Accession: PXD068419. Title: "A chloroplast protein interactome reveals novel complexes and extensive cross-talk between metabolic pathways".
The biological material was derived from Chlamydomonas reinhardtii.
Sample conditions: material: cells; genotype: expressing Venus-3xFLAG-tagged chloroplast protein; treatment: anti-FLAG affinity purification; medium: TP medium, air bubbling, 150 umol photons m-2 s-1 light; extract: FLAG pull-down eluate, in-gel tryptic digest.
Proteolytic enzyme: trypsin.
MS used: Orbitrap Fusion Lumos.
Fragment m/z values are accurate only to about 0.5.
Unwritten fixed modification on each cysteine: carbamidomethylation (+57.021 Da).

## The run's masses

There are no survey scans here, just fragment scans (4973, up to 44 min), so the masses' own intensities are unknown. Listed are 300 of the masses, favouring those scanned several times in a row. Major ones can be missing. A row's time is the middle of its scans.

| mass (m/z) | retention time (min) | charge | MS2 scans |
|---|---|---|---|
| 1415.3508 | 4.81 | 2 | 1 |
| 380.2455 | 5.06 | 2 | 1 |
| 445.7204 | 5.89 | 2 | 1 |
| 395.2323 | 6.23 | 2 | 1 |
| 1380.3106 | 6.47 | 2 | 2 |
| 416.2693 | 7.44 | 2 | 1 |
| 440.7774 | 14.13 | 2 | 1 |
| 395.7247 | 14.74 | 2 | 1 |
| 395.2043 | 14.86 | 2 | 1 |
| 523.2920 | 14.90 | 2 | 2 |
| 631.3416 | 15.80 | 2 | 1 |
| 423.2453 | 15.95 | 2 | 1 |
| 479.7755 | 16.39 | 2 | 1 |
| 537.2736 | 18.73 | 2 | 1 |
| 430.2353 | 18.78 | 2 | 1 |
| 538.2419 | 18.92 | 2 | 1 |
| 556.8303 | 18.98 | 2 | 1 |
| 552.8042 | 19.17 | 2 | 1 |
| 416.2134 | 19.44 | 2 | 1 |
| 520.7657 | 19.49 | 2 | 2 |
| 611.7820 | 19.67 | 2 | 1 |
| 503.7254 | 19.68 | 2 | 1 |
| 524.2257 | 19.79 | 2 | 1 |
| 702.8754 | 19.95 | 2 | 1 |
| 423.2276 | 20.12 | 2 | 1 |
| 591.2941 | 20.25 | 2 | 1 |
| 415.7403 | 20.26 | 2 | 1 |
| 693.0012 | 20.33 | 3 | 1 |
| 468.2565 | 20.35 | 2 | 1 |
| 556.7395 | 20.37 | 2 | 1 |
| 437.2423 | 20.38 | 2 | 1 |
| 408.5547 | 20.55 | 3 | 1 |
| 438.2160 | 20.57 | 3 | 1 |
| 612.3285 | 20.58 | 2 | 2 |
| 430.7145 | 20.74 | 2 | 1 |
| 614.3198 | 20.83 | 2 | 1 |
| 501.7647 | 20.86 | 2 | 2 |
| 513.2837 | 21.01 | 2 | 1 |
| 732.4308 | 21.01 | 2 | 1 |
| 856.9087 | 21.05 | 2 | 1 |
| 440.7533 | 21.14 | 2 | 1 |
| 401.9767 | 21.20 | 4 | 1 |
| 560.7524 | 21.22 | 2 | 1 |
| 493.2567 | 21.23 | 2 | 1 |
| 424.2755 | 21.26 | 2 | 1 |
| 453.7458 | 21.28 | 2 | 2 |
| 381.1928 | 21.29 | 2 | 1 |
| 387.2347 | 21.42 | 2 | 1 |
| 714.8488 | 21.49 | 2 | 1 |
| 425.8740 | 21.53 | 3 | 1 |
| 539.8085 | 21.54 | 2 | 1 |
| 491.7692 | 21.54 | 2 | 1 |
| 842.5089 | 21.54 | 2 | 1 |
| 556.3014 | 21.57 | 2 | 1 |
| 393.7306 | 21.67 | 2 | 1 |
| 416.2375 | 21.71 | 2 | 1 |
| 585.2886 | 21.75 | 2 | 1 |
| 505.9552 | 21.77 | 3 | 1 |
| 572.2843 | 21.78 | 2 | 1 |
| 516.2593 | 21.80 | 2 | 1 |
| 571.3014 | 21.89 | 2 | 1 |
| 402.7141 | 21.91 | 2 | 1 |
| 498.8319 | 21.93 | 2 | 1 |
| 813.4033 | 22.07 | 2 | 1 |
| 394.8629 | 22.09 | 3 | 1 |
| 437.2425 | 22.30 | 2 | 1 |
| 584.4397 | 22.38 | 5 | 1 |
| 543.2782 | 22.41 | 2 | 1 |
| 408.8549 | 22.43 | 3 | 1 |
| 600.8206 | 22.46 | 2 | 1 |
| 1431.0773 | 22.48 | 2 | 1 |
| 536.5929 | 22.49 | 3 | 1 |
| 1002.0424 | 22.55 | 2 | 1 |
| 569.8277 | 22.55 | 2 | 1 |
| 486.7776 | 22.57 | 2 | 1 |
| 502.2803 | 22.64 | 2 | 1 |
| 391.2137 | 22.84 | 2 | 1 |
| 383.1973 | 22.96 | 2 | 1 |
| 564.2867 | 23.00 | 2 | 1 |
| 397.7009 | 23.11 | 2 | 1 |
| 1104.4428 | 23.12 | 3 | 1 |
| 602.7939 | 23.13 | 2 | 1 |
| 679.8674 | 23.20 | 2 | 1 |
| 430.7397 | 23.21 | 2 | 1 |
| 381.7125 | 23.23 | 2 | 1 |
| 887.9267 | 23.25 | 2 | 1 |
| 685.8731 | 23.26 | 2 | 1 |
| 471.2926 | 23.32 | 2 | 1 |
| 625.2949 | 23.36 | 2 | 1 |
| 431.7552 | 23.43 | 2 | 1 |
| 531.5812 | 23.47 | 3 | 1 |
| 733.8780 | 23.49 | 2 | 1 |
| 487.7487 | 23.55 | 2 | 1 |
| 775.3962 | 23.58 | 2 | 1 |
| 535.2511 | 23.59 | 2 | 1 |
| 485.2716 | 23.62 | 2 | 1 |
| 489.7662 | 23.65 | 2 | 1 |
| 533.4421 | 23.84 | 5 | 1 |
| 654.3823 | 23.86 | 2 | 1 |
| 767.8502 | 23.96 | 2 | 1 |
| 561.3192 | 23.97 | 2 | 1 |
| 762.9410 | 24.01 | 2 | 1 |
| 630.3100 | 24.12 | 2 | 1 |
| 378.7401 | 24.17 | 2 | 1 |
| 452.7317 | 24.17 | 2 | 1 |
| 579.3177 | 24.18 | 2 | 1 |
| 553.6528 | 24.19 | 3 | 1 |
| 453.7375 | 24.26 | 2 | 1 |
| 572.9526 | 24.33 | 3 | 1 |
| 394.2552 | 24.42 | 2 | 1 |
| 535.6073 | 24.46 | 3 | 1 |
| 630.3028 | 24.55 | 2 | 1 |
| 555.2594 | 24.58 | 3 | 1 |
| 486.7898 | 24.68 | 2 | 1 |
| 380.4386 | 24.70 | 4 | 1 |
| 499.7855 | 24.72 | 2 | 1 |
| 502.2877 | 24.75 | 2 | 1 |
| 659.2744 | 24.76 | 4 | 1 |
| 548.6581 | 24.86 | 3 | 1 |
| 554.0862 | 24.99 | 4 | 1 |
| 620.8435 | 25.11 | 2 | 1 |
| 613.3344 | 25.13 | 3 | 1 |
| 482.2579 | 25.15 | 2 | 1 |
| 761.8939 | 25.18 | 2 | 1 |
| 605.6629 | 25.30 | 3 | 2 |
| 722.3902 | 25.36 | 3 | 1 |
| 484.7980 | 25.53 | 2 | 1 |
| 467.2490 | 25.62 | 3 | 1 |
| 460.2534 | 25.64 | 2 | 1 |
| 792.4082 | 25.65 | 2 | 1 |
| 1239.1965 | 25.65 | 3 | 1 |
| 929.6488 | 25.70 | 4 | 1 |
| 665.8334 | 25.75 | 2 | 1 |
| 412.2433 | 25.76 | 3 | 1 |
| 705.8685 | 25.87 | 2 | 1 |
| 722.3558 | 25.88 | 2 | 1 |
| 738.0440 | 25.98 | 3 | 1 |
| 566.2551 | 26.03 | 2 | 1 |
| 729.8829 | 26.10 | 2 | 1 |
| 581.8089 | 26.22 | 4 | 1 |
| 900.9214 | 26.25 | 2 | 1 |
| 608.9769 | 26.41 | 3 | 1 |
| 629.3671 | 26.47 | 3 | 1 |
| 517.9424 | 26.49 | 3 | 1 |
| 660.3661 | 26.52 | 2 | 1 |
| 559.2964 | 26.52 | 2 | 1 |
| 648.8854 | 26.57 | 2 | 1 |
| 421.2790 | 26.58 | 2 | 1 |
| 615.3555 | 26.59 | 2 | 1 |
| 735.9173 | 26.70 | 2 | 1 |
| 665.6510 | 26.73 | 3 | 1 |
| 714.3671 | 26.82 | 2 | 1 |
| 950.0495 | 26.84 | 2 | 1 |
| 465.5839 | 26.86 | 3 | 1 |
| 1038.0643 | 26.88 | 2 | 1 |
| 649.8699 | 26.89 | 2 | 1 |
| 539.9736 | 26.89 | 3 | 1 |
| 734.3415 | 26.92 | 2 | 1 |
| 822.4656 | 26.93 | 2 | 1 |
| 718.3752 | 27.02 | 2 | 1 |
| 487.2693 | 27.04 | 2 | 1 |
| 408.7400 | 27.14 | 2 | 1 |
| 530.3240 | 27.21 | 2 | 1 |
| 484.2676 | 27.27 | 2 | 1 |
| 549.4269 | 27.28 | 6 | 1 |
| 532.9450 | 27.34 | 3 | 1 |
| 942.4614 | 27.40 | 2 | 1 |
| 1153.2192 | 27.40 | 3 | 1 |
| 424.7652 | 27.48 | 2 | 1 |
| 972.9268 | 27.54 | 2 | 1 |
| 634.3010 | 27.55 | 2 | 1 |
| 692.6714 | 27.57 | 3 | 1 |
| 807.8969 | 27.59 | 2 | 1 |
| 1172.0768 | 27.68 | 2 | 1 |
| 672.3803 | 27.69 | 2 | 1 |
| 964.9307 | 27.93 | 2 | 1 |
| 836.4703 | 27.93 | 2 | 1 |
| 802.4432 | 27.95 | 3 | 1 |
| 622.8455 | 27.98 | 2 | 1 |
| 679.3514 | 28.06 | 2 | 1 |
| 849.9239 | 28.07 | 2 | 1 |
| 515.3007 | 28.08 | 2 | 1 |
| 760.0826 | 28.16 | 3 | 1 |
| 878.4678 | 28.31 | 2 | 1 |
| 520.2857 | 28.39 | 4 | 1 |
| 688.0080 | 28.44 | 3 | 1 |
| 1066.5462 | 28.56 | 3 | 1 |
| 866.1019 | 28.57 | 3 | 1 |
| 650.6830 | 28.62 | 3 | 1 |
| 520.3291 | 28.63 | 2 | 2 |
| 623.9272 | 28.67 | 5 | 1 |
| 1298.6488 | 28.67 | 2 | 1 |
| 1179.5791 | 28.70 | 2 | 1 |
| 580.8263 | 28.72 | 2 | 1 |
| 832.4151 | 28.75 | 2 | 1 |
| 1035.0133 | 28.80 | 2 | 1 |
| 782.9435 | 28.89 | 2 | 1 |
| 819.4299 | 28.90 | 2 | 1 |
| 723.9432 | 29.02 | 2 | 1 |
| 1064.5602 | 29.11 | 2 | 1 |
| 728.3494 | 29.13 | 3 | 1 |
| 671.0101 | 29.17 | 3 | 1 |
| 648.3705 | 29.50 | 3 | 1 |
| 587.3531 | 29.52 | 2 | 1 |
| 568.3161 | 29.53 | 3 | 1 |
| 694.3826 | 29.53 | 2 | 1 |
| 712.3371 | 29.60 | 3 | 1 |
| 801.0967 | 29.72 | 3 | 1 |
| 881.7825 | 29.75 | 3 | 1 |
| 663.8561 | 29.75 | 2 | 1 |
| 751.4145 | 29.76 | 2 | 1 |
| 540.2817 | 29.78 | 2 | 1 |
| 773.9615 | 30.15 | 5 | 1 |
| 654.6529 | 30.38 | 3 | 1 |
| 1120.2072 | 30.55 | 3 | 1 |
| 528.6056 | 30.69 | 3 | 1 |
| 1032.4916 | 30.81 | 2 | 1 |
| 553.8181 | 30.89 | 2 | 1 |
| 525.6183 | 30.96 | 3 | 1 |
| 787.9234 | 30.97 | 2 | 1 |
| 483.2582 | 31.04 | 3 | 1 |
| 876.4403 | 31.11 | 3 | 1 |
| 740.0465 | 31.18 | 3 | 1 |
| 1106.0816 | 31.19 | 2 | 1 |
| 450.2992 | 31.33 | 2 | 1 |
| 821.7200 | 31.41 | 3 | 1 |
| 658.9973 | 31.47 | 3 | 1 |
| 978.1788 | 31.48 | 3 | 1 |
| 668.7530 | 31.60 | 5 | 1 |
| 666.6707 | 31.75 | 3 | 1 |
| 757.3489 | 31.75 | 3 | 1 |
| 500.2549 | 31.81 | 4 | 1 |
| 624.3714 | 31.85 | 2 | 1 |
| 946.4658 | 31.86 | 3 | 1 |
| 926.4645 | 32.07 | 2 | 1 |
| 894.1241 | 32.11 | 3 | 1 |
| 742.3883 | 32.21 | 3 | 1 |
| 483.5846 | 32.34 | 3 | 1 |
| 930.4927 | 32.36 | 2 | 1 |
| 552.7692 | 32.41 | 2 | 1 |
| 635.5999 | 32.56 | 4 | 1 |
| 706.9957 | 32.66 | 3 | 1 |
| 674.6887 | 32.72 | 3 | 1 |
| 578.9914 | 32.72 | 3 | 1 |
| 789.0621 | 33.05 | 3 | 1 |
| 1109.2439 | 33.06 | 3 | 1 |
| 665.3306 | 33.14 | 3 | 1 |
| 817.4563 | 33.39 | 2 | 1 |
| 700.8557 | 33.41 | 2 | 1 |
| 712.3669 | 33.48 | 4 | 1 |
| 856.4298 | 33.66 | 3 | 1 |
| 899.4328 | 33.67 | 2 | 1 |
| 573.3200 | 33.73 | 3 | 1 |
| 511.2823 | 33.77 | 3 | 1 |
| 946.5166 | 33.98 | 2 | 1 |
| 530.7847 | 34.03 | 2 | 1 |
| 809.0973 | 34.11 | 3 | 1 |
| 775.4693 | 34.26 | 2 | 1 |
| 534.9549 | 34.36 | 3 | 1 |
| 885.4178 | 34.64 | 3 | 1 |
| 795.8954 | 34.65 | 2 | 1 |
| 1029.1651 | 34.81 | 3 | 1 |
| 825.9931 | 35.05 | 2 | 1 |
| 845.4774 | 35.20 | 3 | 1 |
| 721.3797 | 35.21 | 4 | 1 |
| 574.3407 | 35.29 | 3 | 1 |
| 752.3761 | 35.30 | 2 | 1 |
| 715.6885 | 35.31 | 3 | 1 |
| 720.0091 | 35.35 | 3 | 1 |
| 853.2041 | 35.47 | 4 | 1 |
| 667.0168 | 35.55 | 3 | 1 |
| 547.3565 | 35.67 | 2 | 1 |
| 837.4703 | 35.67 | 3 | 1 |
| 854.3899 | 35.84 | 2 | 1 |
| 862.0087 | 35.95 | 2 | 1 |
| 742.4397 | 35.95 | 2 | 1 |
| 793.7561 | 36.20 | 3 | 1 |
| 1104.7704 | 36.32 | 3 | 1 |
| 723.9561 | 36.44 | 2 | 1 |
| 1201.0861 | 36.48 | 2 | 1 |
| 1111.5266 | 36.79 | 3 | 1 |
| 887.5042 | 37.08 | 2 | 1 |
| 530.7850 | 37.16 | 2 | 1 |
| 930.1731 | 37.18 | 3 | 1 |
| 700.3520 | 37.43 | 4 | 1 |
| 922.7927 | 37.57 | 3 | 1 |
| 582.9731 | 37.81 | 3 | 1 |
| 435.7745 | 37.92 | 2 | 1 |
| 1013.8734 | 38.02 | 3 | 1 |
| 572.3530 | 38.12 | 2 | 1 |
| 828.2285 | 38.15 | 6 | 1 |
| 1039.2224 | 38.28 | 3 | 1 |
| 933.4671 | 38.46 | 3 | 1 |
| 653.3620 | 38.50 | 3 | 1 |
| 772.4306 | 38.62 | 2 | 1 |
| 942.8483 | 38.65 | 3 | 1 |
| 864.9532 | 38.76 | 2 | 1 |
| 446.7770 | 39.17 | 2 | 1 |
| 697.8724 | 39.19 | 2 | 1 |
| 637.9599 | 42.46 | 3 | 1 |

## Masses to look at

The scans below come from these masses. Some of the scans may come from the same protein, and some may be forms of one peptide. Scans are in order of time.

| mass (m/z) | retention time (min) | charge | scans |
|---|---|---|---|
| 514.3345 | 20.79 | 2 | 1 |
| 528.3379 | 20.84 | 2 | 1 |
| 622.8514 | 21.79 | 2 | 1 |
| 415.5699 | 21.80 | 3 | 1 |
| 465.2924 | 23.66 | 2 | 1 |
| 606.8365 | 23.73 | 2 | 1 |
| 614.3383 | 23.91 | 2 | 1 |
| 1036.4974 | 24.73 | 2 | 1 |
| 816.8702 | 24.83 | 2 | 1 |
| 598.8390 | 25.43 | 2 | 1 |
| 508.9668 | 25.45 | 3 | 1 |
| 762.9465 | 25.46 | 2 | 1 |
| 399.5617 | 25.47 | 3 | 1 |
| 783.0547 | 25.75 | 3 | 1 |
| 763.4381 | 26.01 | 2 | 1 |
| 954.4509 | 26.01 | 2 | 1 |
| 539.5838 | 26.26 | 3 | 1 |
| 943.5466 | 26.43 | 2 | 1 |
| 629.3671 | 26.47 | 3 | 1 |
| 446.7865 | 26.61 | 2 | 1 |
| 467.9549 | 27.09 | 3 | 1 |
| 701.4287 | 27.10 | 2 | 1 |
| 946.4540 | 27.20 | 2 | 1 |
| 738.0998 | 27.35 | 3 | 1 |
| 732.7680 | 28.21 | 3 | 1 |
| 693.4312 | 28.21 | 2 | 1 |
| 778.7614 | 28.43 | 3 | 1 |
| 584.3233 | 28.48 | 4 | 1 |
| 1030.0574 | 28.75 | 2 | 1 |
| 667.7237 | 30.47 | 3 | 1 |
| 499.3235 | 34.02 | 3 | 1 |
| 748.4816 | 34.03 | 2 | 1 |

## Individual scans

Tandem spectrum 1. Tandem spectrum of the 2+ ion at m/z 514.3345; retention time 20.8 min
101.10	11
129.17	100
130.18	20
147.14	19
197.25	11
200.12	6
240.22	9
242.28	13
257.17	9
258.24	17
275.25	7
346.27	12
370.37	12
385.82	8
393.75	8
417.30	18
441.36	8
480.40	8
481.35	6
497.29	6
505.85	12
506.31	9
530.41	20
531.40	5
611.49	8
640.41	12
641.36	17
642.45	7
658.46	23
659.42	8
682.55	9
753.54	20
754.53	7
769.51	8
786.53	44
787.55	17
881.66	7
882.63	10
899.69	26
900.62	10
Ions assigned:
ion	m/z
y1	147.14
y2	275.25
y3	346.27
y4	417.30
y5	530.41
y6	658.46
y7	786.53
y7^2	393.75
y8	899.69
b2	242.28
b3	370.37
b5	611.49
b6	682.55
b7	753.54
b8	881.66
y1-H2O	129.17
y2-H2O	257.17
y2-NH3	258.24
y6-H2O	640.41
y6-NH3	641.36
y7-NH3	769.51
y8-NH3	882.63
b4-H2O	480.40
a1	101.10
y5+i	531.40
y6-NH3+i	642.45
y6+i	659.42
b7+i	754.53
y7+i	787.55
y8+i	900.62
Peptide candidates:
1. KLKQIAAQK (0.99)
From: Small ribosomal subunit protein uS2c (rps2, A0A218N8X3)

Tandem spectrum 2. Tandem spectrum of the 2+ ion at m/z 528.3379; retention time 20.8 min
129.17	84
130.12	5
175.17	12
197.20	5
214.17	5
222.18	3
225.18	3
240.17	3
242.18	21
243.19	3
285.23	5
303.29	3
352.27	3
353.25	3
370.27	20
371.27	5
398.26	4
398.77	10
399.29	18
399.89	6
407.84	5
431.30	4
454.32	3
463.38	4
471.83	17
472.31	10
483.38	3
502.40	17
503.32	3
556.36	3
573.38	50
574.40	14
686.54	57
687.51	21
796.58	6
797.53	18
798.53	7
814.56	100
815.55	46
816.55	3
Ions assigned:
ion	m/z
y1	175.17
y2	303.29
y3	431.30
y4	502.40
y5	573.38
y6	686.54
y7	814.56
y7^2	407.84
y8^2	471.83
b2	242.18
b3	370.27
b4	483.38
y2-H2O	285.23
y5-NH3	556.36
y7-H2O	796.58
y7-NH3	797.53
b2-NH3	225.18
b3-H2O	352.27
a2	214.17
b3+i	371.27
y4+i	503.32
y5+i	574.40
y6+i	687.51
y7-NH3+i	798.53
y7+i	815.55
Peptide candidates:
1. LKQIAAQKR (0.99)
From: Small ribosomal subunit protein uS2c (rps2, A0A218N8X3)

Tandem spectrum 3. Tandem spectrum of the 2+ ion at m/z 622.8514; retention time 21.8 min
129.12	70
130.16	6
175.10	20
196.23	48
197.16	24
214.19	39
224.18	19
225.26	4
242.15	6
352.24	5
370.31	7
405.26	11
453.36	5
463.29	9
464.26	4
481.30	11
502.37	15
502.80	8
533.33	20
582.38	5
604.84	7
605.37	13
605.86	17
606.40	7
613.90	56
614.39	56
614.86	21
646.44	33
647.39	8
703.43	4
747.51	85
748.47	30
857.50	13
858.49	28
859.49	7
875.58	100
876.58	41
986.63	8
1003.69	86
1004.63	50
Ions assigned:
ion	m/z
y1	175.10
y3	405.26
y4	533.33
y5	646.44
y6	747.51
y7	875.58
y8	1003.69
y8^2	502.37
b2	242.15
b3	370.31
y7-H2O	857.50
y7-NH3	858.49
y8-NH3	986.63
b2-H2O	224.18
b3-H2O	352.24
b4-NH3	481.30
b5-NH3	582.38
a2	214.19
parent-H2O^2	613.90
y5+i	647.39
y6+i	748.47
y7-NH3+i	859.49
y7+i	876.58
y8+i	1004.63
Peptide candidates:
1. QIKQTLQTER (0.99)
From: Small ribosomal subunit protein uS2c (rps2, A0A218N8X3)

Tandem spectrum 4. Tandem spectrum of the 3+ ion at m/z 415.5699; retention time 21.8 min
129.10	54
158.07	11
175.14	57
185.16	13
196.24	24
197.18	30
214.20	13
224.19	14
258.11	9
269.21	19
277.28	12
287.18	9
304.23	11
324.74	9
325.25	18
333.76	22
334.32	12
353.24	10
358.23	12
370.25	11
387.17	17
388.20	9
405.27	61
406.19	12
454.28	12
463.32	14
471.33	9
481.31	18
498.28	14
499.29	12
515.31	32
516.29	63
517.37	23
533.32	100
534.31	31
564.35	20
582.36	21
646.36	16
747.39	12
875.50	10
The same neutral mass as scan 3, at another charge and at about the same time. Shared peaks include scan 3's b3, y1, y3, y4, y5, y6 and y7.
Ions assigned:
ion	m/z
y1	175.14
y2	304.23
y3	405.27
y4	533.32
y5	646.36
y6	747.39
y7	875.50
b3	370.25
b4	498.28
b8^2	471.33
y1-NH3	158.07
y2-NH3	287.18
y3-H2O	387.17
y4-H2O	515.31
y4-NH3	516.29
b2-H2O	224.19
b3-NH3	353.24
b4-NH3	481.31
b5-NH3	582.36
a2	214.20
y3+i	406.19
y4-NH3+i	517.37
y4+i	534.31
Peptide candidates:
1. QIKQTLQTER (0.99)
From: Small ribosomal subunit protein uS2c (rps2, A0A218N8X3)

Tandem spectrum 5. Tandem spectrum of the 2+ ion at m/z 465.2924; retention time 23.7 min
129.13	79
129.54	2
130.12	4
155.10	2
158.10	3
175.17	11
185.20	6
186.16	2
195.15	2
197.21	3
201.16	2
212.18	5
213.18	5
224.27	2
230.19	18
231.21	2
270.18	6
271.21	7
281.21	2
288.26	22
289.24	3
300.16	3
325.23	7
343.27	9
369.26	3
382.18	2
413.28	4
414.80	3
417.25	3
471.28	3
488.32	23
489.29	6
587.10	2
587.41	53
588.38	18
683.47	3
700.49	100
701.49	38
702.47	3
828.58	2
Ions assigned:
ion	m/z
y1	175.17
y2	288.26
y3	417.25
y4	488.32
y5	587.41
y6	700.49
y7	828.58
y7^2	414.80
b2	230.19
b3	343.27
y1-NH3	158.10
y2-H2O	270.18
y2-NH3	271.21
y4-NH3	471.28
y6-NH3	683.47
b2-H2O	212.18
b3-H2O	325.23
y4+i	489.29
y5+i	588.38
y6+i	701.49
Peptide candidates:
1. TKLVAELR (0.99)
From: Small ribosomal subunit protein uS2c (rps2, A0A218N8X3)

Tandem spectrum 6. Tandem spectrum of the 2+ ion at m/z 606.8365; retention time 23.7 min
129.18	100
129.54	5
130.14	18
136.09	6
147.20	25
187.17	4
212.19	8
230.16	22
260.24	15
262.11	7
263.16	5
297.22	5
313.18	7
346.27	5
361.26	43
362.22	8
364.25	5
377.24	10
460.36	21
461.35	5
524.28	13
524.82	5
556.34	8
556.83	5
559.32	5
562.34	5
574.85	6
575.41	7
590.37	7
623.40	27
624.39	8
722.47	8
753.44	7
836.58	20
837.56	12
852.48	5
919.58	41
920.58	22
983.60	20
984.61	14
Ions assigned:
ion	m/z
y1	147.20
y2	260.24
y3	361.26
y4	460.36
y5	623.40
y6	722.47
y7	836.58
y8	983.60
y9^2	556.34
b2	230.16
b3	377.24
b5	590.37
b6	753.44
b7	852.48
y1-H2O	129.18
b2-H2O	212.19
a5	562.34
imm(Y)	136.09
y3+i	362.22
y4+i	461.35
y5+i	624.39
y7+i	837.56
y8+i	984.61
Peptide candidates:
1. TKM(ox)NVYVTLK (0.99)
From: Small ribosomal subunit protein uS2c (rps2, A0A218N8X3)

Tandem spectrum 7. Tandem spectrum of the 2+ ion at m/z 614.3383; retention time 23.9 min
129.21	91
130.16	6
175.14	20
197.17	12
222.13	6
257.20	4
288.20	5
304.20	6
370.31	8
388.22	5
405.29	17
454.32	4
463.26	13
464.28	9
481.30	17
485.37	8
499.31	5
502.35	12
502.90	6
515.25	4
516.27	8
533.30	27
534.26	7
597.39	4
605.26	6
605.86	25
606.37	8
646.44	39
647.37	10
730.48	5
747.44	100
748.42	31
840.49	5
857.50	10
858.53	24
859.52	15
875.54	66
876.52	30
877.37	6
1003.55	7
Against scan 4, the neutral mass is about 17.03 Da lighter. The peaks in common include that scan's y1, y2, y3, y4, y5, y6 and y7. Moved by the same mass: that scan's b4 to 481.30.
Ions assigned:
ion	m/z
y1	175.14
y2	304.20
y3	405.29
y4	533.30
y5	646.44
y6	747.44
y7	875.54
y8	1003.55
y8^2	502.35
b4	481.30
y3-NH3	388.22
y4-H2O	515.25
y4-NH3	516.27
y6-NH3	730.48
y7-H2O	857.50
y7-NH3	858.53
b4-H2O	463.26
a2	197.17
y4+i	534.26
y5+i	647.37
y6+i	748.42
y7-NH3+i	859.52
y7+i	876.52
Peptide candidates:
1. (pyro)-QIKQTLQTER (0.99)
From: Small ribosomal subunit protein uS2c (rps2, A0A218N8X3)

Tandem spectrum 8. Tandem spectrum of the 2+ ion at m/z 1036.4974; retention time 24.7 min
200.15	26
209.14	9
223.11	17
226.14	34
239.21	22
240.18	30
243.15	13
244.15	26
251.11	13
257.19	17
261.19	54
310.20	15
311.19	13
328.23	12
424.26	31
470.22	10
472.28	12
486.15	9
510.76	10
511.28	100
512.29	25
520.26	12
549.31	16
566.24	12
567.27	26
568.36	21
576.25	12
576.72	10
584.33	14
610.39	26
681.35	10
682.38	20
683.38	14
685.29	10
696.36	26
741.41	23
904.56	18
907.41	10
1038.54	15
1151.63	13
Ions assigned:
ion	m/z
y2	261.19
y3	424.26
y4	511.28
y5	610.39
y6	741.41
y7	904.56
b2	257.19
b3	328.23
b5	584.33
y2-H2O	243.15
y2-NH3	244.15
b2-H2O	239.21
b2-NH3	240.18
b3-H2O	310.20
b5-NH3	567.27
b6-H2O	681.35
b6-NH3	682.38
b9-NH3	1038.54
b10-NH3	1151.63
y9^2 or b5-H2O	566.24
y4+i	512.29
Peptide candidates:
1. QQAKQDNQNLYMVSYNK (0.99)
From: Small ribosomal subunit protein uS2c (rps2, A0A218N8X3)

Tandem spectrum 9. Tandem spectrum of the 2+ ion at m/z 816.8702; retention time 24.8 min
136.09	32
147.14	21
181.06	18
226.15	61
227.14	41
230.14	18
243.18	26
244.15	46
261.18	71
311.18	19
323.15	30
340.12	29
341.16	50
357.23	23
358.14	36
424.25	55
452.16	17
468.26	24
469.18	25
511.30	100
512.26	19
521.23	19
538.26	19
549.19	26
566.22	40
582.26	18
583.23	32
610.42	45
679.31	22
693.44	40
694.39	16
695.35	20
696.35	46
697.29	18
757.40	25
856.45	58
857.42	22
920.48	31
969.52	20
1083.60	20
Relative to scan 8, the neutral mass is about 439.25 Da lighter. The peaks in common include that scan's y2, y3, y4 and y5.
Ions assigned:
ion	m/z
y1	147.14
y2	261.18
y3	424.25
y4	511.30
y5	610.42
y6	757.40
y7	920.48
b2	244.15
b3	358.14
y2-H2O	243.18
b2-H2O	226.15
b3-H2O	340.12
b3-NH3	341.16
b4-H2O	468.26
b4-NH3	469.18
b5-H2O	582.26
b5-NH3	583.23
b6-NH3	696.35
b6-H2O or y11^2	695.35
imm(Y)	136.09
y4+i	512.26
b6-NH3+i	697.29
Peptide candidates:
1. QDNQNLYM(ox)VSYNK (0.99)
From: Small ribosomal subunit protein uS2c (rps2, A0A218N8X3)

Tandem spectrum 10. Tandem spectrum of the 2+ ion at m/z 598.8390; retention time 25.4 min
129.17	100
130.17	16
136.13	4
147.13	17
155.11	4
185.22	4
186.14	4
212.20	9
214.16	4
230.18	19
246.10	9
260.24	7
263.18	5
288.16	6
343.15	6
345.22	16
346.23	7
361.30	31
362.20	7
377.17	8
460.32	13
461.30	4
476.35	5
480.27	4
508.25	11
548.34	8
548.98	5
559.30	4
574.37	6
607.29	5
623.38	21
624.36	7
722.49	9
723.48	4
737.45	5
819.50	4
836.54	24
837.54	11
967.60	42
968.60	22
Relative to scan 6, this peptide measures about 15.99 Da lighter. The peaks in common include scan 6's b2, y1, y2, y3, y4, y5, y6 and y7. Shifted by that mass, divided by the ion's charge: scan 6's b5 to 574.37, b6 to 737.45, y8 to 967.60, y9^2 to 548.34.
Ions assigned:
ion	m/z
y1	147.13
y2	260.24
y3	361.30
y4	460.32
y5	623.38
y6	722.49
y7	836.54
y8	967.60
y9^2	548.34
b2	230.18
b5	574.37
b6	737.45
y1-H2O	129.17
b2-H2O	212.20
b3-H2O	343.15
imm(Y)	136.13
y3+i	362.20
y4+i	461.30
y5+i	624.36
y6+i	723.48
y7+i	837.54
y8+i	968.60
Peptide candidates:
1. TKMNVYVTLK (0.99)
From: Small ribosomal subunit protein uS2c (rps2, A0A218N8X3)

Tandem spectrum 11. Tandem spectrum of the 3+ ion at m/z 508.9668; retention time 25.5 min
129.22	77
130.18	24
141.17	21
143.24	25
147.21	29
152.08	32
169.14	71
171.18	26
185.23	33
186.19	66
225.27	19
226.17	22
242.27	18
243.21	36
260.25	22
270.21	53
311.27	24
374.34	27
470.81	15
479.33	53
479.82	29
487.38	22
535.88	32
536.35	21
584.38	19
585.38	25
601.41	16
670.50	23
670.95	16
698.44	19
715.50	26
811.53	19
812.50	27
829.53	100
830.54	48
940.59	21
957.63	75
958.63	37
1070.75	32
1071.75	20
Ions assigned:
ion	m/z
y1	147.21
y2	260.25
y3	374.34
y4	487.38
y5	601.41
y6	715.50
y7	829.53
y8	957.63
y8^2	479.33
y9	1070.75
y9^2	535.88
y10^2	585.38
y12^2	670.50
b2	186.19
b3	243.21
y1-H2O	129.22
y2-H2O	242.27
y5-NH3	584.38
y6-NH3	698.44
y7-NH3	812.50
y8-NH3	940.59
b2-NH3	169.14
b3-H2O	225.27
b3-NH3	226.17
y7+i	830.54
y8+i	958.63
y9+i	1071.75
Peptide candidates:
1. GQGLVIKNNNLNLK (0.99)
From: Small ribosomal subunit protein uS2c (rps2, A0A218N8X3)

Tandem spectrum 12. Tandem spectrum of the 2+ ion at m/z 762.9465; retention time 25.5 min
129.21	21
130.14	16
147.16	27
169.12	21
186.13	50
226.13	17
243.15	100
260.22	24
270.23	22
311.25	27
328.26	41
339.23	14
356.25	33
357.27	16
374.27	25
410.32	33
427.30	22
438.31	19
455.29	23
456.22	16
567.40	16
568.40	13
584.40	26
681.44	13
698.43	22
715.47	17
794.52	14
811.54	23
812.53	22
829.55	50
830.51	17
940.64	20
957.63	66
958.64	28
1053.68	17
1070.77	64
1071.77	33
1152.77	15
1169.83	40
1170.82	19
The same neutral mass as scan 11, at another charge and at about the same time. The peaks in common include scan 11's b3, y1, y2, y3, y6, y7, y8 and y9.
Ions assigned:
ion	m/z
y1	147.16
y2	260.22
y3	374.27
y6	715.47
y7	829.55
y8	957.63
y9	1070.77
y10	1169.83
b2	186.13
b3	243.15
b4	356.25
b5	455.29
b6	568.40
y1-H2O	129.21
y5-NH3	584.40
y6-NH3	698.43
y8-NH3	940.64
y9-NH3	1053.68
y10-NH3	1152.77
b2-NH3	169.12
b3-NH3	226.13
b4-NH3	339.23
b5-NH3	438.31
a4	328.26
a5	427.30
y7+i	830.51
y8+i	958.64
y9+i	1071.77
y10+i	1170.82
Peptide candidates:
1. GQGLVIKNNNLNLK (0.99)
From: Small ribosomal subunit protein uS2c (rps2, A0A218N8X3)

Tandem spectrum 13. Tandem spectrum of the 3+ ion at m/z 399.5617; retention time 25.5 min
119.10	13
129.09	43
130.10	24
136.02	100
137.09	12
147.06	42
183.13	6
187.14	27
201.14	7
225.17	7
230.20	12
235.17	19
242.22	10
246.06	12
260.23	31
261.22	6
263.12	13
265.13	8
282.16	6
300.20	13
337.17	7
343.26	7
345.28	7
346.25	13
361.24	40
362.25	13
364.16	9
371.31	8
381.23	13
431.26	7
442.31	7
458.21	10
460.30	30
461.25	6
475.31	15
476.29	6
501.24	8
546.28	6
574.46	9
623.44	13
Same neutral mass as scan 10, at another charge and at about the same time. Recurring here: that scan's b2, b5, y1, y2, y4 and y5.
Ions assigned:
ion	m/z
y1	147.06
y2	260.23
y4	460.30
y5	623.44
b2	230.20
b4	475.31
b5	574.46
y1-H2O	129.09
y2-H2O	242.22
y4-H2O	442.31
b4-NH3	458.21
y3 or b3	361.24
imm(Y)	136.02
y4+i	461.25
b4+i	476.29
Peptide candidates:
1. TKMNVYVTLK (0.99)
From: Small ribosomal subunit protein uS2c (rps2, A0A218N8X3)

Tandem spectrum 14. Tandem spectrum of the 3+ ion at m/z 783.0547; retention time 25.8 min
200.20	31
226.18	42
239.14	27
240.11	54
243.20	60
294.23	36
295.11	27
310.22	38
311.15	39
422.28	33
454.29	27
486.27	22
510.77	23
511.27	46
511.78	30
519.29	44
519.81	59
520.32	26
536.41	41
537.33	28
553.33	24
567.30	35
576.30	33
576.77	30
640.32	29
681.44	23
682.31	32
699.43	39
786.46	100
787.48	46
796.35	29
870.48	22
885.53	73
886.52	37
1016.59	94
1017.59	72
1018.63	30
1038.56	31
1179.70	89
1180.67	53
Compared with scan 8, the neutral mass is about 275.16 Da heavier. Shifted by that mass: scan 8's y2 to 536.41 (y4 here), y4 to 786.46 (y6 here), y5 to 885.53 (y7 here), y6 to 1016.59 (y8 here), y7 to 1179.70 (y9 here).
Ions assigned:
ion	m/z
y2	294.23
y3	422.28
y4	536.41
y6	786.46
y7	885.53
y8	1016.59
y9	1179.70
b2-H2O	239.14
b2-NH3	240.11
b3-H2O	310.22
b3-NH3	311.15
b5-NH3	567.30
b7-NH3	796.35
y5-H2O or b6-H2O	681.44
y5 or b6	699.43
y6+i	787.48
y7+i	886.52
y8+i	1017.59
y9+i	1180.67
Peptide candidates:
1. QQAKQDNQNLYMVSYNKFK (0.90)
From: Small ribosomal subunit protein uS2c (rps2, A0A218N8X3)

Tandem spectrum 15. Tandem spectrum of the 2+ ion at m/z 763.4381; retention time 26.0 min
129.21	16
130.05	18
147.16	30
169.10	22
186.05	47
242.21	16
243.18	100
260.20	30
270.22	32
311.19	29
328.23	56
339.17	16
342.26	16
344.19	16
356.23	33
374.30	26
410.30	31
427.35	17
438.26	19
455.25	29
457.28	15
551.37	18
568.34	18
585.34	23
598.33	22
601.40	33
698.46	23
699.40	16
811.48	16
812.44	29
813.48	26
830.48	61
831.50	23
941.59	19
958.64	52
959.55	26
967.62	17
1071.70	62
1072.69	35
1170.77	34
Ions assigned:
ion	m/z
y1	147.16
y2	260.20
y3	374.30
y5	601.40
y7	830.48
y8	958.64
y9	1071.70
y10	1170.77
b2	186.05
b3	243.18
b4	356.23
b5	455.25
b6	568.34
b8	811.48
y1-H2O	129.21
y1-NH3	130.05
y2-H2O	242.21
y6-NH3	698.46
y7-H2O	812.44
y8-NH3	941.59
b2-NH3	169.10
b4-NH3	339.17
b5-NH3	438.26
b6-NH3	551.37
a4	328.23
a5	427.35
y7+i	831.50
y8+i	959.55
y9+i	1072.69
Peptide candidates:
1. GQGLVIKN(deam)NNLNLK (0.50)
2. GQGLVIKNN(deam)NLNLK (0.45)
Localization is not certain.
From: Small ribosomal subunit protein uS2c (rps2, A0A218N8X3)

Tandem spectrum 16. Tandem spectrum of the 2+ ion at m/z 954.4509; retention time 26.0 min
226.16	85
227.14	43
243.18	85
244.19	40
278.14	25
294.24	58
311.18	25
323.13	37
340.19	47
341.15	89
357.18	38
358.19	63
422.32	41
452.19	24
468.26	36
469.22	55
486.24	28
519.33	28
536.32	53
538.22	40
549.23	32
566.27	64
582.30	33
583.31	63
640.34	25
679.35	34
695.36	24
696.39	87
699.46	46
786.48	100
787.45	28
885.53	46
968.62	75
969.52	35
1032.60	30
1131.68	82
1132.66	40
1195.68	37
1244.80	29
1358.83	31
Relative to scan 9, this peptide measures about 275.16 Da heavier. The peaks in common include scan 9's b3. Shifted by that mass: scan 9's y1 to 422.32 (y3 here), y2 to 536.32 (y4 here), y3 to 699.46 (y5 here), y4 to 786.48 (y6 here), y5 to 885.53 (y7 here).
Ions assigned:
ion	m/z
y2	294.24
y3	422.32
y4	536.32
y5	699.46
y6	786.48
y7	885.53
y8	1032.60
y9	1195.68
b3	358.19
b4	486.24
y4-NH3	519.33
b2-H2O	226.16
b3-H2O	340.19
b3-NH3	341.15
b4-H2O	468.26
b4-NH3	469.22
b5-H2O	582.30
b5-NH3	583.31
b6-H2O	695.36
b6-NH3	696.39
y6+i	787.45
Peptide candidates:
1. QDNQNLYM(ox)VSYNKFK (0.99)
From: Small ribosomal subunit protein uS2c (rps2, A0A218N8X3)

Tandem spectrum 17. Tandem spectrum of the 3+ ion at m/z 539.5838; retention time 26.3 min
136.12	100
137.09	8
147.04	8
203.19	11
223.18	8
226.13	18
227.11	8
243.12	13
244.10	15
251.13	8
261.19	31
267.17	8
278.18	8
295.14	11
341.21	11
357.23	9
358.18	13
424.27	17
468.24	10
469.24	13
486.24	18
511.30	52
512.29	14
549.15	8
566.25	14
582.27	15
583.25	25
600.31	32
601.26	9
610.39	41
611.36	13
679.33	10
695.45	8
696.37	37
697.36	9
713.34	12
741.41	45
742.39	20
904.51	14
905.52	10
Against scan 9, this peptide measures about 16.00 Da lighter. The peaks in common include that scan's b2, b3, y1, y2, y3, y4 and y5. Moved by the same mass: that scan's y6 to 741.41, y7 to 904.51.
Ions assigned:
ion	m/z
y1	147.04
y2	261.19
y3	424.27
y4	511.30
y5	610.39
y6	741.41
y7	904.51
y9^2	566.25
b2	244.10
b3	358.18
b4	486.24
b5	600.31
b6	713.34
b6^2	357.23
y2-H2O	243.12
b2-H2O	226.13
b3-NH3	341.21
b4-H2O	468.24
b4-NH3	469.24
b5-H2O	582.27
b5-NH3	583.25
b6-H2O	695.45
imm(Y)	136.12
y4+i	512.29
b5+i	601.26
y5+i	611.36
y6+i	742.39
y7+i	905.52
Peptide candidates:
1. QDNQNLYMVSYNK (0.99)
From: Small ribosomal subunit protein uS2c (rps2, A0A218N8X3)

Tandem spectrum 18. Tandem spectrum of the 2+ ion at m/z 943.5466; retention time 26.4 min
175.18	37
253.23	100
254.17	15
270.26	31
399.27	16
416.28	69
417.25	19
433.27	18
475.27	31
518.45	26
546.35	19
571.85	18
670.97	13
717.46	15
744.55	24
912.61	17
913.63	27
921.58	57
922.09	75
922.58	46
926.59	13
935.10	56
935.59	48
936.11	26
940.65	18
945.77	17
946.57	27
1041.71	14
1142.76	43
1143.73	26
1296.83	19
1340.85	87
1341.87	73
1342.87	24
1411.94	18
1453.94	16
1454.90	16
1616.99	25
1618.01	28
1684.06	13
Ions assigned:
ion	m/z
y1	175.18
y4	475.27
y6	717.46
y8	946.57
y10	1142.76
y10^2	571.85
y12	1340.85
y12^2	670.97
y13	1453.94
y14	1616.99
b2	270.26
b3	433.27
b4	546.35
b6	744.55
b8	940.65
b9	1041.71
b12	1411.94
b2-NH3	253.23
b3-NH3	416.28
a4	518.45
a8	912.61
a15	1684.06
b3-NH3+i	417.25
y10+i	1143.73
y12+i	1341.87
y13+i	1454.90
y14+i	1618.01
Peptide candidates:
1. LRYLPTPVTKIEQTAR (0.99)
From: Small ribosomal subunit protein uS2c (rps2, A0A218N8X3)

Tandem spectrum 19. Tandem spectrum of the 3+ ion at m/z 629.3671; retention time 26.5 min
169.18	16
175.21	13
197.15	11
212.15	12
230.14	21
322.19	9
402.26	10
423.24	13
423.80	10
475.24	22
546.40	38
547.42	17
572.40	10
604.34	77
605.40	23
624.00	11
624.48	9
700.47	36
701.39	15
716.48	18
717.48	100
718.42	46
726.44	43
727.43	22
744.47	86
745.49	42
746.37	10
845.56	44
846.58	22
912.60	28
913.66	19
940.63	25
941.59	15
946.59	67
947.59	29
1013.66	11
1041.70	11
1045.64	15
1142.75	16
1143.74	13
The same neutral mass as scan 18, in a different charge state and at about the same time. Recurring here: scan 18's b6, b8, b9, y1, y4, y6, y8 and y10.
Ions assigned:
ion	m/z
y1	175.21
y4	475.24
y5	604.34
y6	717.48
y7	845.56
y7^2	423.24
y8	946.59
y9	1045.64
y10	1142.75
b4	546.40
b5^2	322.19
b6	744.47
b8	940.63
b9	1041.70
b6-H2O	726.44
a6	716.48
b4+i	547.42
y5+i	605.40
y6+i	718.42
b6+i	745.49
y7+i	846.58
b8+i	941.59
y8+i	947.59
y10+i	1143.74
Peptide candidates:
1. LRYLPTPVTKIEQTAR (0.99)
From: Small ribosomal subunit protein uS2c (rps2, A0A218N8X3)

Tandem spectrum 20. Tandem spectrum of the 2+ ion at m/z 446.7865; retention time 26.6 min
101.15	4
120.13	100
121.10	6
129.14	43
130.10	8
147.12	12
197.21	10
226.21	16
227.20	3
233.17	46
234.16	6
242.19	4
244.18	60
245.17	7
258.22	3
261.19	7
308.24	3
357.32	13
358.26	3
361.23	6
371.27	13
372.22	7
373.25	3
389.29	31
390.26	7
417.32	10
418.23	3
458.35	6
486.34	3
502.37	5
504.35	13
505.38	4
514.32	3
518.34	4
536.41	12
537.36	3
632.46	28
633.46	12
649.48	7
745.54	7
Ions assigned:
ion	m/z
y1	147.12
y2	244.18
y3	357.32
y4	504.35
y5	632.46
y6	745.54
b2	261.19
b3	389.29
b4	536.41
b5	649.48
y1-H2O	129.14
y2-H2O	226.21
y4-H2O	486.34
b3-H2O	371.27
b4-H2O	518.34
a2	233.17
a3	361.23
y3+i	358.26
b3+i	390.26
y4+i	505.38
b4+i	537.36
y5+i	633.46
Peptide candidates:
1. FIKFLPK (0.99)
From: Small ribosomal subunit protein uS2c (rps2, A0A218N8X3)

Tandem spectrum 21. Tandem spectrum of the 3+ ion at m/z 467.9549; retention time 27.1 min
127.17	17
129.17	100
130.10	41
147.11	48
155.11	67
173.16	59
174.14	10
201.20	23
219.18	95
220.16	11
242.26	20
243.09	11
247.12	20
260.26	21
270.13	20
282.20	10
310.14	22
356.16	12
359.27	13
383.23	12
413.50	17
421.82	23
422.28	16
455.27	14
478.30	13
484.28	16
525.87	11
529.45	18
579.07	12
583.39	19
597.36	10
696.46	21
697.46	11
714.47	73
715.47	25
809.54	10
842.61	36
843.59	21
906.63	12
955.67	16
Ions assigned:
ion	m/z
y1	147.11
y2	260.26
y3	359.27
y5	529.45
y7	714.47
y8	842.61
y8^2	421.82
y9	955.67
y9^2	478.30
b2	247.12
y1-H2O	129.17
y2-H2O	242.26
a2	219.18
y7+i	715.47
y8+i	843.59
Peptide candidates:
1. M(ox)VSIIKGQGLVIK (0.99)
From: Small ribosomal subunit protein uS2c (rps2, A0A218N8X3)

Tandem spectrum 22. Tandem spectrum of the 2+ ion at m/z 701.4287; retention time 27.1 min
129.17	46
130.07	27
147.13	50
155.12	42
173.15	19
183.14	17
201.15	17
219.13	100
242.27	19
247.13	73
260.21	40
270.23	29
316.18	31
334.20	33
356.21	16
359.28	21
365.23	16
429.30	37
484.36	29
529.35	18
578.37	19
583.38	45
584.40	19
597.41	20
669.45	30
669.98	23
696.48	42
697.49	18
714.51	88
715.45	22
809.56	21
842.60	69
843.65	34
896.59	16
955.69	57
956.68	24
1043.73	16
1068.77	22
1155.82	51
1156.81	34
The same neutral mass as scan 21, in a different charge state and at about the same time. Shared peaks include that scan's b2, y1, y2, y3, y5, y7, y8 and y9.
Ions assigned:
ion	m/z
y1	147.13
y2	260.21
y3	359.28
y5	529.35
y7	714.51
y8	842.60
y9	955.69
y10	1068.77
y11	1155.82
y11^2	578.37
b2	247.13
b3	334.20
b10	1043.73
y1-H2O	129.17
y2-H2O	242.27
b3-H2O	316.18
b4-H2O	429.30
a2	219.13
y7+i	715.45
y8+i	843.65
y9+i	956.68
y11+i	1156.81
Peptide candidates:
1. M(ox)VSIIKGQGLVIK (0.99)
From: Small ribosomal subunit protein uS2c (rps2, A0A218N8X3)

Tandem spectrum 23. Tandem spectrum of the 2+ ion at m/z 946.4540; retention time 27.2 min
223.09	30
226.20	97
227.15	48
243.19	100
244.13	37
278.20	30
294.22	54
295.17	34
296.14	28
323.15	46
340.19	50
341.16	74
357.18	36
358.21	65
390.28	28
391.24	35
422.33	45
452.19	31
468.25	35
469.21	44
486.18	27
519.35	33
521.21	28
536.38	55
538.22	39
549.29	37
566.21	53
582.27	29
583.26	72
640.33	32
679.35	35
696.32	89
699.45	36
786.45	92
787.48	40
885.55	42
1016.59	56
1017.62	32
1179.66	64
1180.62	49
Relative to scan 16, the neutral mass is about 15.99 Da lighter. Shared peaks include that scan's b3, b4, y2, y3, y4, y5, y6 and y7. Shifted by that mass: scan 16's y8 to 1016.59, y9 to 1179.66.
Ions assigned:
ion	m/z
y2	294.22
y3	422.33
y4	536.38
y5	699.45
y6	786.45
y7	885.55
y8	1016.59
y9	1179.66
b3	358.21
b4	486.18
b2-H2O	226.20
b3-H2O	340.19
b3-NH3	341.16
b4-H2O	468.25
b4-NH3	469.21
b5-H2O	582.27
b5-NH3	583.26
b6-NH3	696.32
y6+i	787.48
y8+i	1017.62
y9+i	1180.62
Peptide candidates:
1. QDNQNLYMVSYNKFK (0.99)
From: Small ribosomal subunit protein uS2c (rps2, A0A218N8X3)

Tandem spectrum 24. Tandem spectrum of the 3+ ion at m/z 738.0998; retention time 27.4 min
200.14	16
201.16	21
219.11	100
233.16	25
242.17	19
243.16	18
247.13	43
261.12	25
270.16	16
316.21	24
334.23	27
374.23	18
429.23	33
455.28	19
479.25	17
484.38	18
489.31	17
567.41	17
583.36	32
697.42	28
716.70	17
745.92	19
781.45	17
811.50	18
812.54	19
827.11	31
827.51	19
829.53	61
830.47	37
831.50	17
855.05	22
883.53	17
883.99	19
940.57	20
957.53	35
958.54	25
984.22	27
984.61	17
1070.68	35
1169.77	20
Against scan 21, this peptide measures about 810.43 Da heavier. Shared peaks include scan 21's b2. Shifted by that mass, divided by the ion's charge: scan 21's y1 to 957.53 (y8 here), y2 to 1070.68 (y9 here), y3 to 1169.77 (y10 here), y8^2 to 827.11 (y15^2 here), y9^2 to 883.99 (y16^2 here).
Ions assigned:
ion	m/z
y3	374.23
y7	829.53
y8	957.53
y8^2	479.25
y9	1070.68
y10	1169.77
y15^2	827.11
y16^2	883.99
b2	247.13
b3	334.23
y2-H2O	242.17
y5-H2O	583.36
y6-H2O	697.42
y7-H2O	811.50
y7-NH3	812.54
b3-H2O	316.21
b4-H2O	429.23
a2	219.11
y8-NH3 or y17^2	940.57
y7+i	830.47
y8+i	958.54
Peptide candidates:
1. M(ox)VSIIKGQGLVIKNNNLNLK (0.99)
From: Small ribosomal subunit protein uS2c (rps2, A0A218N8X3)

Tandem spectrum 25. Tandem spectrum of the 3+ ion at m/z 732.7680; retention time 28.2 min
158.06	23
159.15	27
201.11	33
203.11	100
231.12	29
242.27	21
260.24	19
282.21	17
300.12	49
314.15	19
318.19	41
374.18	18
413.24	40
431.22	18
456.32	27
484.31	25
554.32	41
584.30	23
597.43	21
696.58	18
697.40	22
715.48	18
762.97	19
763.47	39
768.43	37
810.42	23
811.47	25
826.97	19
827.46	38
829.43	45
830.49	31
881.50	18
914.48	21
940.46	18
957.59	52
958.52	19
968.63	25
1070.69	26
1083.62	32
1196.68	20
Against scan 24, the neutral mass is about 16.00 Da lighter. Shared peaks include scan 24's y3, y7, y8, y9 and y15^2. Moved by the same mass: scan 24's b2 to 231.12, b3 to 318.19.
Ions assigned:
ion	m/z
y2	260.24
y3	374.18
y6	715.48
y7	829.43
y8	957.59
y9	1070.69
y14^2	762.97
y15^2	827.46
b2	231.12
b3	318.19
b4	431.22
b9	914.48
y2-H2O	242.27
y5-NH3	584.30
y6-H2O	697.40
y7-H2O	811.47
b3-H2O	300.12
b4-H2O	413.24
a2	203.11
y17^2 or y8-NH3	940.46
y8+i	958.52
Peptide candidates:
1. MVSIIKGQGLVIKNNNLNLK (0.99)
From: Small ribosomal subunit protein uS2c (rps2, A0A218N8X3)

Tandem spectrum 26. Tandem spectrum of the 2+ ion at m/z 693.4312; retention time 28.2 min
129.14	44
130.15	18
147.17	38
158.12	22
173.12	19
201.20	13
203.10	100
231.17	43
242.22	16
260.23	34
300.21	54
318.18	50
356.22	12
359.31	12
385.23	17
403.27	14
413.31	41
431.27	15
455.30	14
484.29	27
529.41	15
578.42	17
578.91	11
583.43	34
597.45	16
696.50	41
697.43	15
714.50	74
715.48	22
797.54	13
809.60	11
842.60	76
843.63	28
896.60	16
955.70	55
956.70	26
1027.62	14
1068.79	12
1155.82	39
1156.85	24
Relative to scan 22, this peptide measures about 16.00 Da lighter. The peaks in common include that scan's y3, y5, y7, y8, y9, y10, y11 and y11^2. Shifted by that mass: scan 22's b2 to 231.17, b3 to 318.18, b10 to 1027.62.
Ions assigned:
ion	m/z
y1	147.17
y2	260.23
y3	359.31
y5	529.41
y7	714.50
y8	842.60
y9	955.70
y10	1068.79
y11	1155.82
y11^2	578.42
b2	231.17
b3	318.18
b4	431.27
b10	1027.62
y1-H2O	129.14
y2-H2O	242.22
y4-NH3	455.30
b3-H2O	300.21
b4-H2O	413.31
b9-H2O	896.60
a2	203.10
a4	403.27
y7+i	715.48
y8+i	843.63
y9+i	956.70
y11+i	1156.85
Peptide candidates:
1. MVSIIKGQGLVIK (0.99)
From: Small ribosomal subunit protein uS2c (rps2, A0A218N8X3)

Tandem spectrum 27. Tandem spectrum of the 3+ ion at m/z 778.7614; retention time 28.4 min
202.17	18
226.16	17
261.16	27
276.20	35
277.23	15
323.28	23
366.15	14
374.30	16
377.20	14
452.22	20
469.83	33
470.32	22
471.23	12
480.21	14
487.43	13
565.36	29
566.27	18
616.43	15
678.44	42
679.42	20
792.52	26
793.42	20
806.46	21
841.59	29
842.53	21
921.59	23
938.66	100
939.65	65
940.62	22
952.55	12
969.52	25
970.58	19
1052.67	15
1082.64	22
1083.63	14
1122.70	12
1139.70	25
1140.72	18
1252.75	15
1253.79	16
Ions assigned:
ion	m/z
y2	261.16
y3	374.30
y4	487.43
y5	616.43
y7	841.59
y8	938.66
y8^2	469.83
y9	1052.67
y10	1139.70
y11	1252.75
b2	276.20
b3	377.20
b7	806.46
b8	969.52
b9	1082.64
y8-NH3	921.59
y10-NH3	1122.70
b8-NH3	952.55
y8+i	939.65
b8+i	970.58
b9+i	1083.63
y10+i	1140.72
Peptide candidates:
1. FKTLNSDYILSNPPKEILNK (0.99)
From: Small ribosomal subunit protein uS2c (rps2, A0A218N8X3)

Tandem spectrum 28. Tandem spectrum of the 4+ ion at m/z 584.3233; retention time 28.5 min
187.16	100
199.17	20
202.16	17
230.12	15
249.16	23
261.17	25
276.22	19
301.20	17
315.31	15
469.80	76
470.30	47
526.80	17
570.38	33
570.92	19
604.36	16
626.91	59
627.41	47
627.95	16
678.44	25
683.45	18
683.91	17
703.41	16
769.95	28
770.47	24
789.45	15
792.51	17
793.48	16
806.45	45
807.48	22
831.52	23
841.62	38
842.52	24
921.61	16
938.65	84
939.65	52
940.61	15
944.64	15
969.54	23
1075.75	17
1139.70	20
The same neutral mass as scan 27, at another charge and at about the same time. Shared peaks include that scan's b2, b7, b8, y2, y7, y8, y8^2 and y10.
Ions assigned:
ion	m/z
y2	261.17
y7	841.62
y8	938.65
y8^2	469.80
y9^2	526.80
y10	1139.70
y10^2	570.38
y11^2	626.91
y12^2	683.45
b2	276.22
b5	604.36
b7	806.45
b8	969.54
y8-NH3	921.61
b7-NH3	789.45
b7+i	807.48
y7+i	842.52
y8+i	939.65
Peptide candidates:
1. FKTLNSDYILSNPPKEILNK (0.99)
From: Small ribosomal subunit protein uS2c (rps2, A0A218N8X3)

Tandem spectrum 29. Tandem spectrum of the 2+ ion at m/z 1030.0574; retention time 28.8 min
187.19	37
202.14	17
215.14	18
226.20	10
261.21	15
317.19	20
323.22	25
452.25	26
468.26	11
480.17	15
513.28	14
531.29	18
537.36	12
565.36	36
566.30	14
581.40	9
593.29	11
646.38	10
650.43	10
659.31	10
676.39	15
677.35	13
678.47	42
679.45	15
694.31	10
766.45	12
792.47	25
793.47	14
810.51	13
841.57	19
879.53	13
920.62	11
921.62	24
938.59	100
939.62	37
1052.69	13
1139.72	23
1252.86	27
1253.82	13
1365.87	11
Against scan 27, this peptide measures about 275.16 Da lighter. Recurring here: scan 27's y2, y7, y8, y9, y10 and y11. Shifted by that mass: scan 27's b7 to 531.29 (b5 here), b8 to 694.31 (b6 here).
Ions assigned:
ion	m/z
y2	261.21
y7	841.57
y8	938.59
y9	1052.69
y10	1139.72
y11	1252.86
y12	1365.87
b2	215.14
b5	531.29
b6	694.31
y8-NH3	921.62
b5-H2O	513.28
b6-H2O	676.39
a2	187.19
y8-H2O or b8	920.62
y8+i	939.62
y11+i	1253.82
Peptide candidates:
1. TLNSDYILSNPPKEILNK (0.99)
From: Small ribosomal subunit protein uS2c (rps2, A0A218N8X3)

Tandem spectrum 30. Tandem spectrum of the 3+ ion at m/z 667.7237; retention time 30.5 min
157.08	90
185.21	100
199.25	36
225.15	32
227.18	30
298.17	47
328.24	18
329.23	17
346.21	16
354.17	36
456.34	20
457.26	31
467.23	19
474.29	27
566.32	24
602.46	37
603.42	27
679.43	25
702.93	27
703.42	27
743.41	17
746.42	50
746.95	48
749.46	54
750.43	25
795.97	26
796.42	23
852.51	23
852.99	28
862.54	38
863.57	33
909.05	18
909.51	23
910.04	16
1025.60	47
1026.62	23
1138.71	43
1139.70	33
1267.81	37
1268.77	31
Ions assigned:
ion	m/z
y3	346.21
y4	474.29
y5	602.46
y6	749.46
y7	862.54
y8	1025.60
y9	1138.71
y10	1267.81
y11^2	702.93
y12^2	746.42
y13^2	795.97
y14^2	852.51
y15^2	909.51
b2	185.21
b3	298.17
y3-H2O	328.24
y4-H2O	456.34
y4-NH3	457.26
a2	157.08
y6+i	750.43
y8+i	1026.62
y10+i	1268.77
Peptide candidates:
1. ALLLVSHELYLFKQQAK (0.99)
From: Small ribosomal subunit protein uS2c (rps2, A0A218N8X3)

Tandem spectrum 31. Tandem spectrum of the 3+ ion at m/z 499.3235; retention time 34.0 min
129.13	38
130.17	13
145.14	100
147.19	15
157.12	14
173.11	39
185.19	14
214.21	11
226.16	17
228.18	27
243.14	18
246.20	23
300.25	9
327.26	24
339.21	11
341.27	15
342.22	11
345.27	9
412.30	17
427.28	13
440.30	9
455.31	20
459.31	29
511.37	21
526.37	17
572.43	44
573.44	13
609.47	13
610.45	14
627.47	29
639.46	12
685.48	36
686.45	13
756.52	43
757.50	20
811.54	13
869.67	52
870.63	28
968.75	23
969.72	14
Ions assigned:
ion	m/z
y1	147.19
y2	246.20
y3	345.27
y4	459.31
y5	572.43
y6	685.48
y7	756.52
y8	869.67
y9	968.75
b2	173.11
b6	627.47
b8	811.54
y1-H2O	129.13
y2-H2O	228.18
y3-H2O	327.26
b6-H2O	609.47
b6-NH3	610.45
a2	145.14
y5+i	573.44
y6+i	686.45
y7+i	757.50
y8+i	870.63
y9+i	969.72
Peptide candidates:
1. TALNKVLALLNVVK (0.99)
From: Small ribosomal subunit protein uS2c (rps2, A0A218N8X3)

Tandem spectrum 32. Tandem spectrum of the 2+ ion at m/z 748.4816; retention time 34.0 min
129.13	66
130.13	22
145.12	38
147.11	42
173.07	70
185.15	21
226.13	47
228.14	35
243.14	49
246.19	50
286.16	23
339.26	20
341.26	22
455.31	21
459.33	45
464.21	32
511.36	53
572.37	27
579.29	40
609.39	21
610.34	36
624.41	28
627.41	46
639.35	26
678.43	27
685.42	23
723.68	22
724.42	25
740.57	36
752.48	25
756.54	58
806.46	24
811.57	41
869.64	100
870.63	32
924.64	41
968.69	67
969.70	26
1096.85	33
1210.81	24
Same neutral mass as scan 31, in a different charge state and at about the same time. Recurring here: that scan's y1, y2, y4, y5, y6, y7, y8 and y9.
Ions assigned:
ion	m/z
y1	147.11
y2	246.19
y4	459.33
y5	572.37
y6	685.42
y7	756.54
y8	869.64
y9	968.69
y10	1096.85
y11	1210.81
b2	173.07
b3	286.16
b6	627.41
b7	740.57
b8	811.57
b9	924.64
y1-H2O	129.13
y2-H2O	228.14
b5-NH3	511.36
b6-H2O	609.39
b6-NH3	610.34
a2	145.12
y8+i	870.63
y9+i	969.70
Peptide candidates:
1. TALNKVLALLNVVK (0.99)
From: Small ribosomal subunit protein uS2c (rps2, A0A218N8X3)

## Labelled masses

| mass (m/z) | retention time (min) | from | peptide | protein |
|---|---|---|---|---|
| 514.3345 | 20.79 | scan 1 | KLKQIAAQK | rps2 |
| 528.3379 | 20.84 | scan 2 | LKQIAAQKR | rps2 |
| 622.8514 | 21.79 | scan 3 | QIKQTLQTER | rps2 |
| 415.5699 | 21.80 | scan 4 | QIKQTLQTER | rps2 |
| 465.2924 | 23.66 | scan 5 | TKLVAELR | rps2 |
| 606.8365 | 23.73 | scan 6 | TKM(ox)NVYVTLK | rps2 |
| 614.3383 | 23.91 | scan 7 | (pyro)-QIKQTLQTER | rps2 |
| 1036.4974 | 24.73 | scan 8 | QQAKQDNQNLYMVSYNK | rps2 |
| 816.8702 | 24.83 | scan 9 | QDNQNLYM(ox)VSYNK | rps2 |
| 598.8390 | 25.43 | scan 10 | TKMNVYVTLK | rps2 |
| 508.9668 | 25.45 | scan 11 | GQGLVIKNNNLNLK | rps2 |
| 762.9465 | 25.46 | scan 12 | GQGLVIKNNNLNLK | rps2 |
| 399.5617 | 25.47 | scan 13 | TKMNVYVTLK | rps2 |
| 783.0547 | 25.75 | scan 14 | QQAKQDNQNLYMVSYNKFK | rps2 |
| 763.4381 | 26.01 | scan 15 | GQGLVIKN(deam)NNLNLK (site uncertain) | rps2 |
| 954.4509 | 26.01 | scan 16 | QDNQNLYM(ox)VSYNKFK | rps2 |
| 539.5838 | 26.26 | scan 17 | QDNQNLYMVSYNK | rps2 |
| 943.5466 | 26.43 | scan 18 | LRYLPTPVTKIEQTAR | rps2 |
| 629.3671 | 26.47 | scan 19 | LRYLPTPVTKIEQTAR | rps2 |
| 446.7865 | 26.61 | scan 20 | FIKFLPK | rps2 |
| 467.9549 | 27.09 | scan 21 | M(ox)VSIIKGQGLVIK | rps2 |
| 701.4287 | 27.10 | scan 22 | M(ox)VSIIKGQGLVIK | rps2 |
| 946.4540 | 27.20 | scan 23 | QDNQNLYMVSYNKFK | rps2 |
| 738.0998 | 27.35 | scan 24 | M(ox)VSIIKGQGLVIKNNNLNLK | rps2 |
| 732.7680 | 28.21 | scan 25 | MVSIIKGQGLVIKNNNLNLK | rps2 |
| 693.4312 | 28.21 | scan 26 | MVSIIKGQGLVIK | rps2 |
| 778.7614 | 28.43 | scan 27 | FKTLNSDYILSNPPKEILNK | rps2 |
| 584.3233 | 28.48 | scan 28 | FKTLNSDYILSNPPKEILNK | rps2 |
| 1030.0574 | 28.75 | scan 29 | TLNSDYILSNPPKEILNK | rps2 |
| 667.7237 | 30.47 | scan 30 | ALLLVSHELYLFKQQAK | rps2 |
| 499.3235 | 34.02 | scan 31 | TALNKVLALLNVVK | rps2 |
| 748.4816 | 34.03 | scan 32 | TALNKVLALLNVVK | rps2 |

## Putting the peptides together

- Scans 1, 2, 3, 4, 5, 6, 7, 8, 9, 10, 11, 12, 13, 14, 15, 16, 17, 18, 19, 20, 21, 22, 23, 24, 25, 26, 27, 28, 29, 30, 31 and 32: 18 peptides of Small ribosomal subunit protein uS2c (rps2, A0A218N8X3). These scans cover residues 578-647, 687-728 and 737-769 of its 910 residues.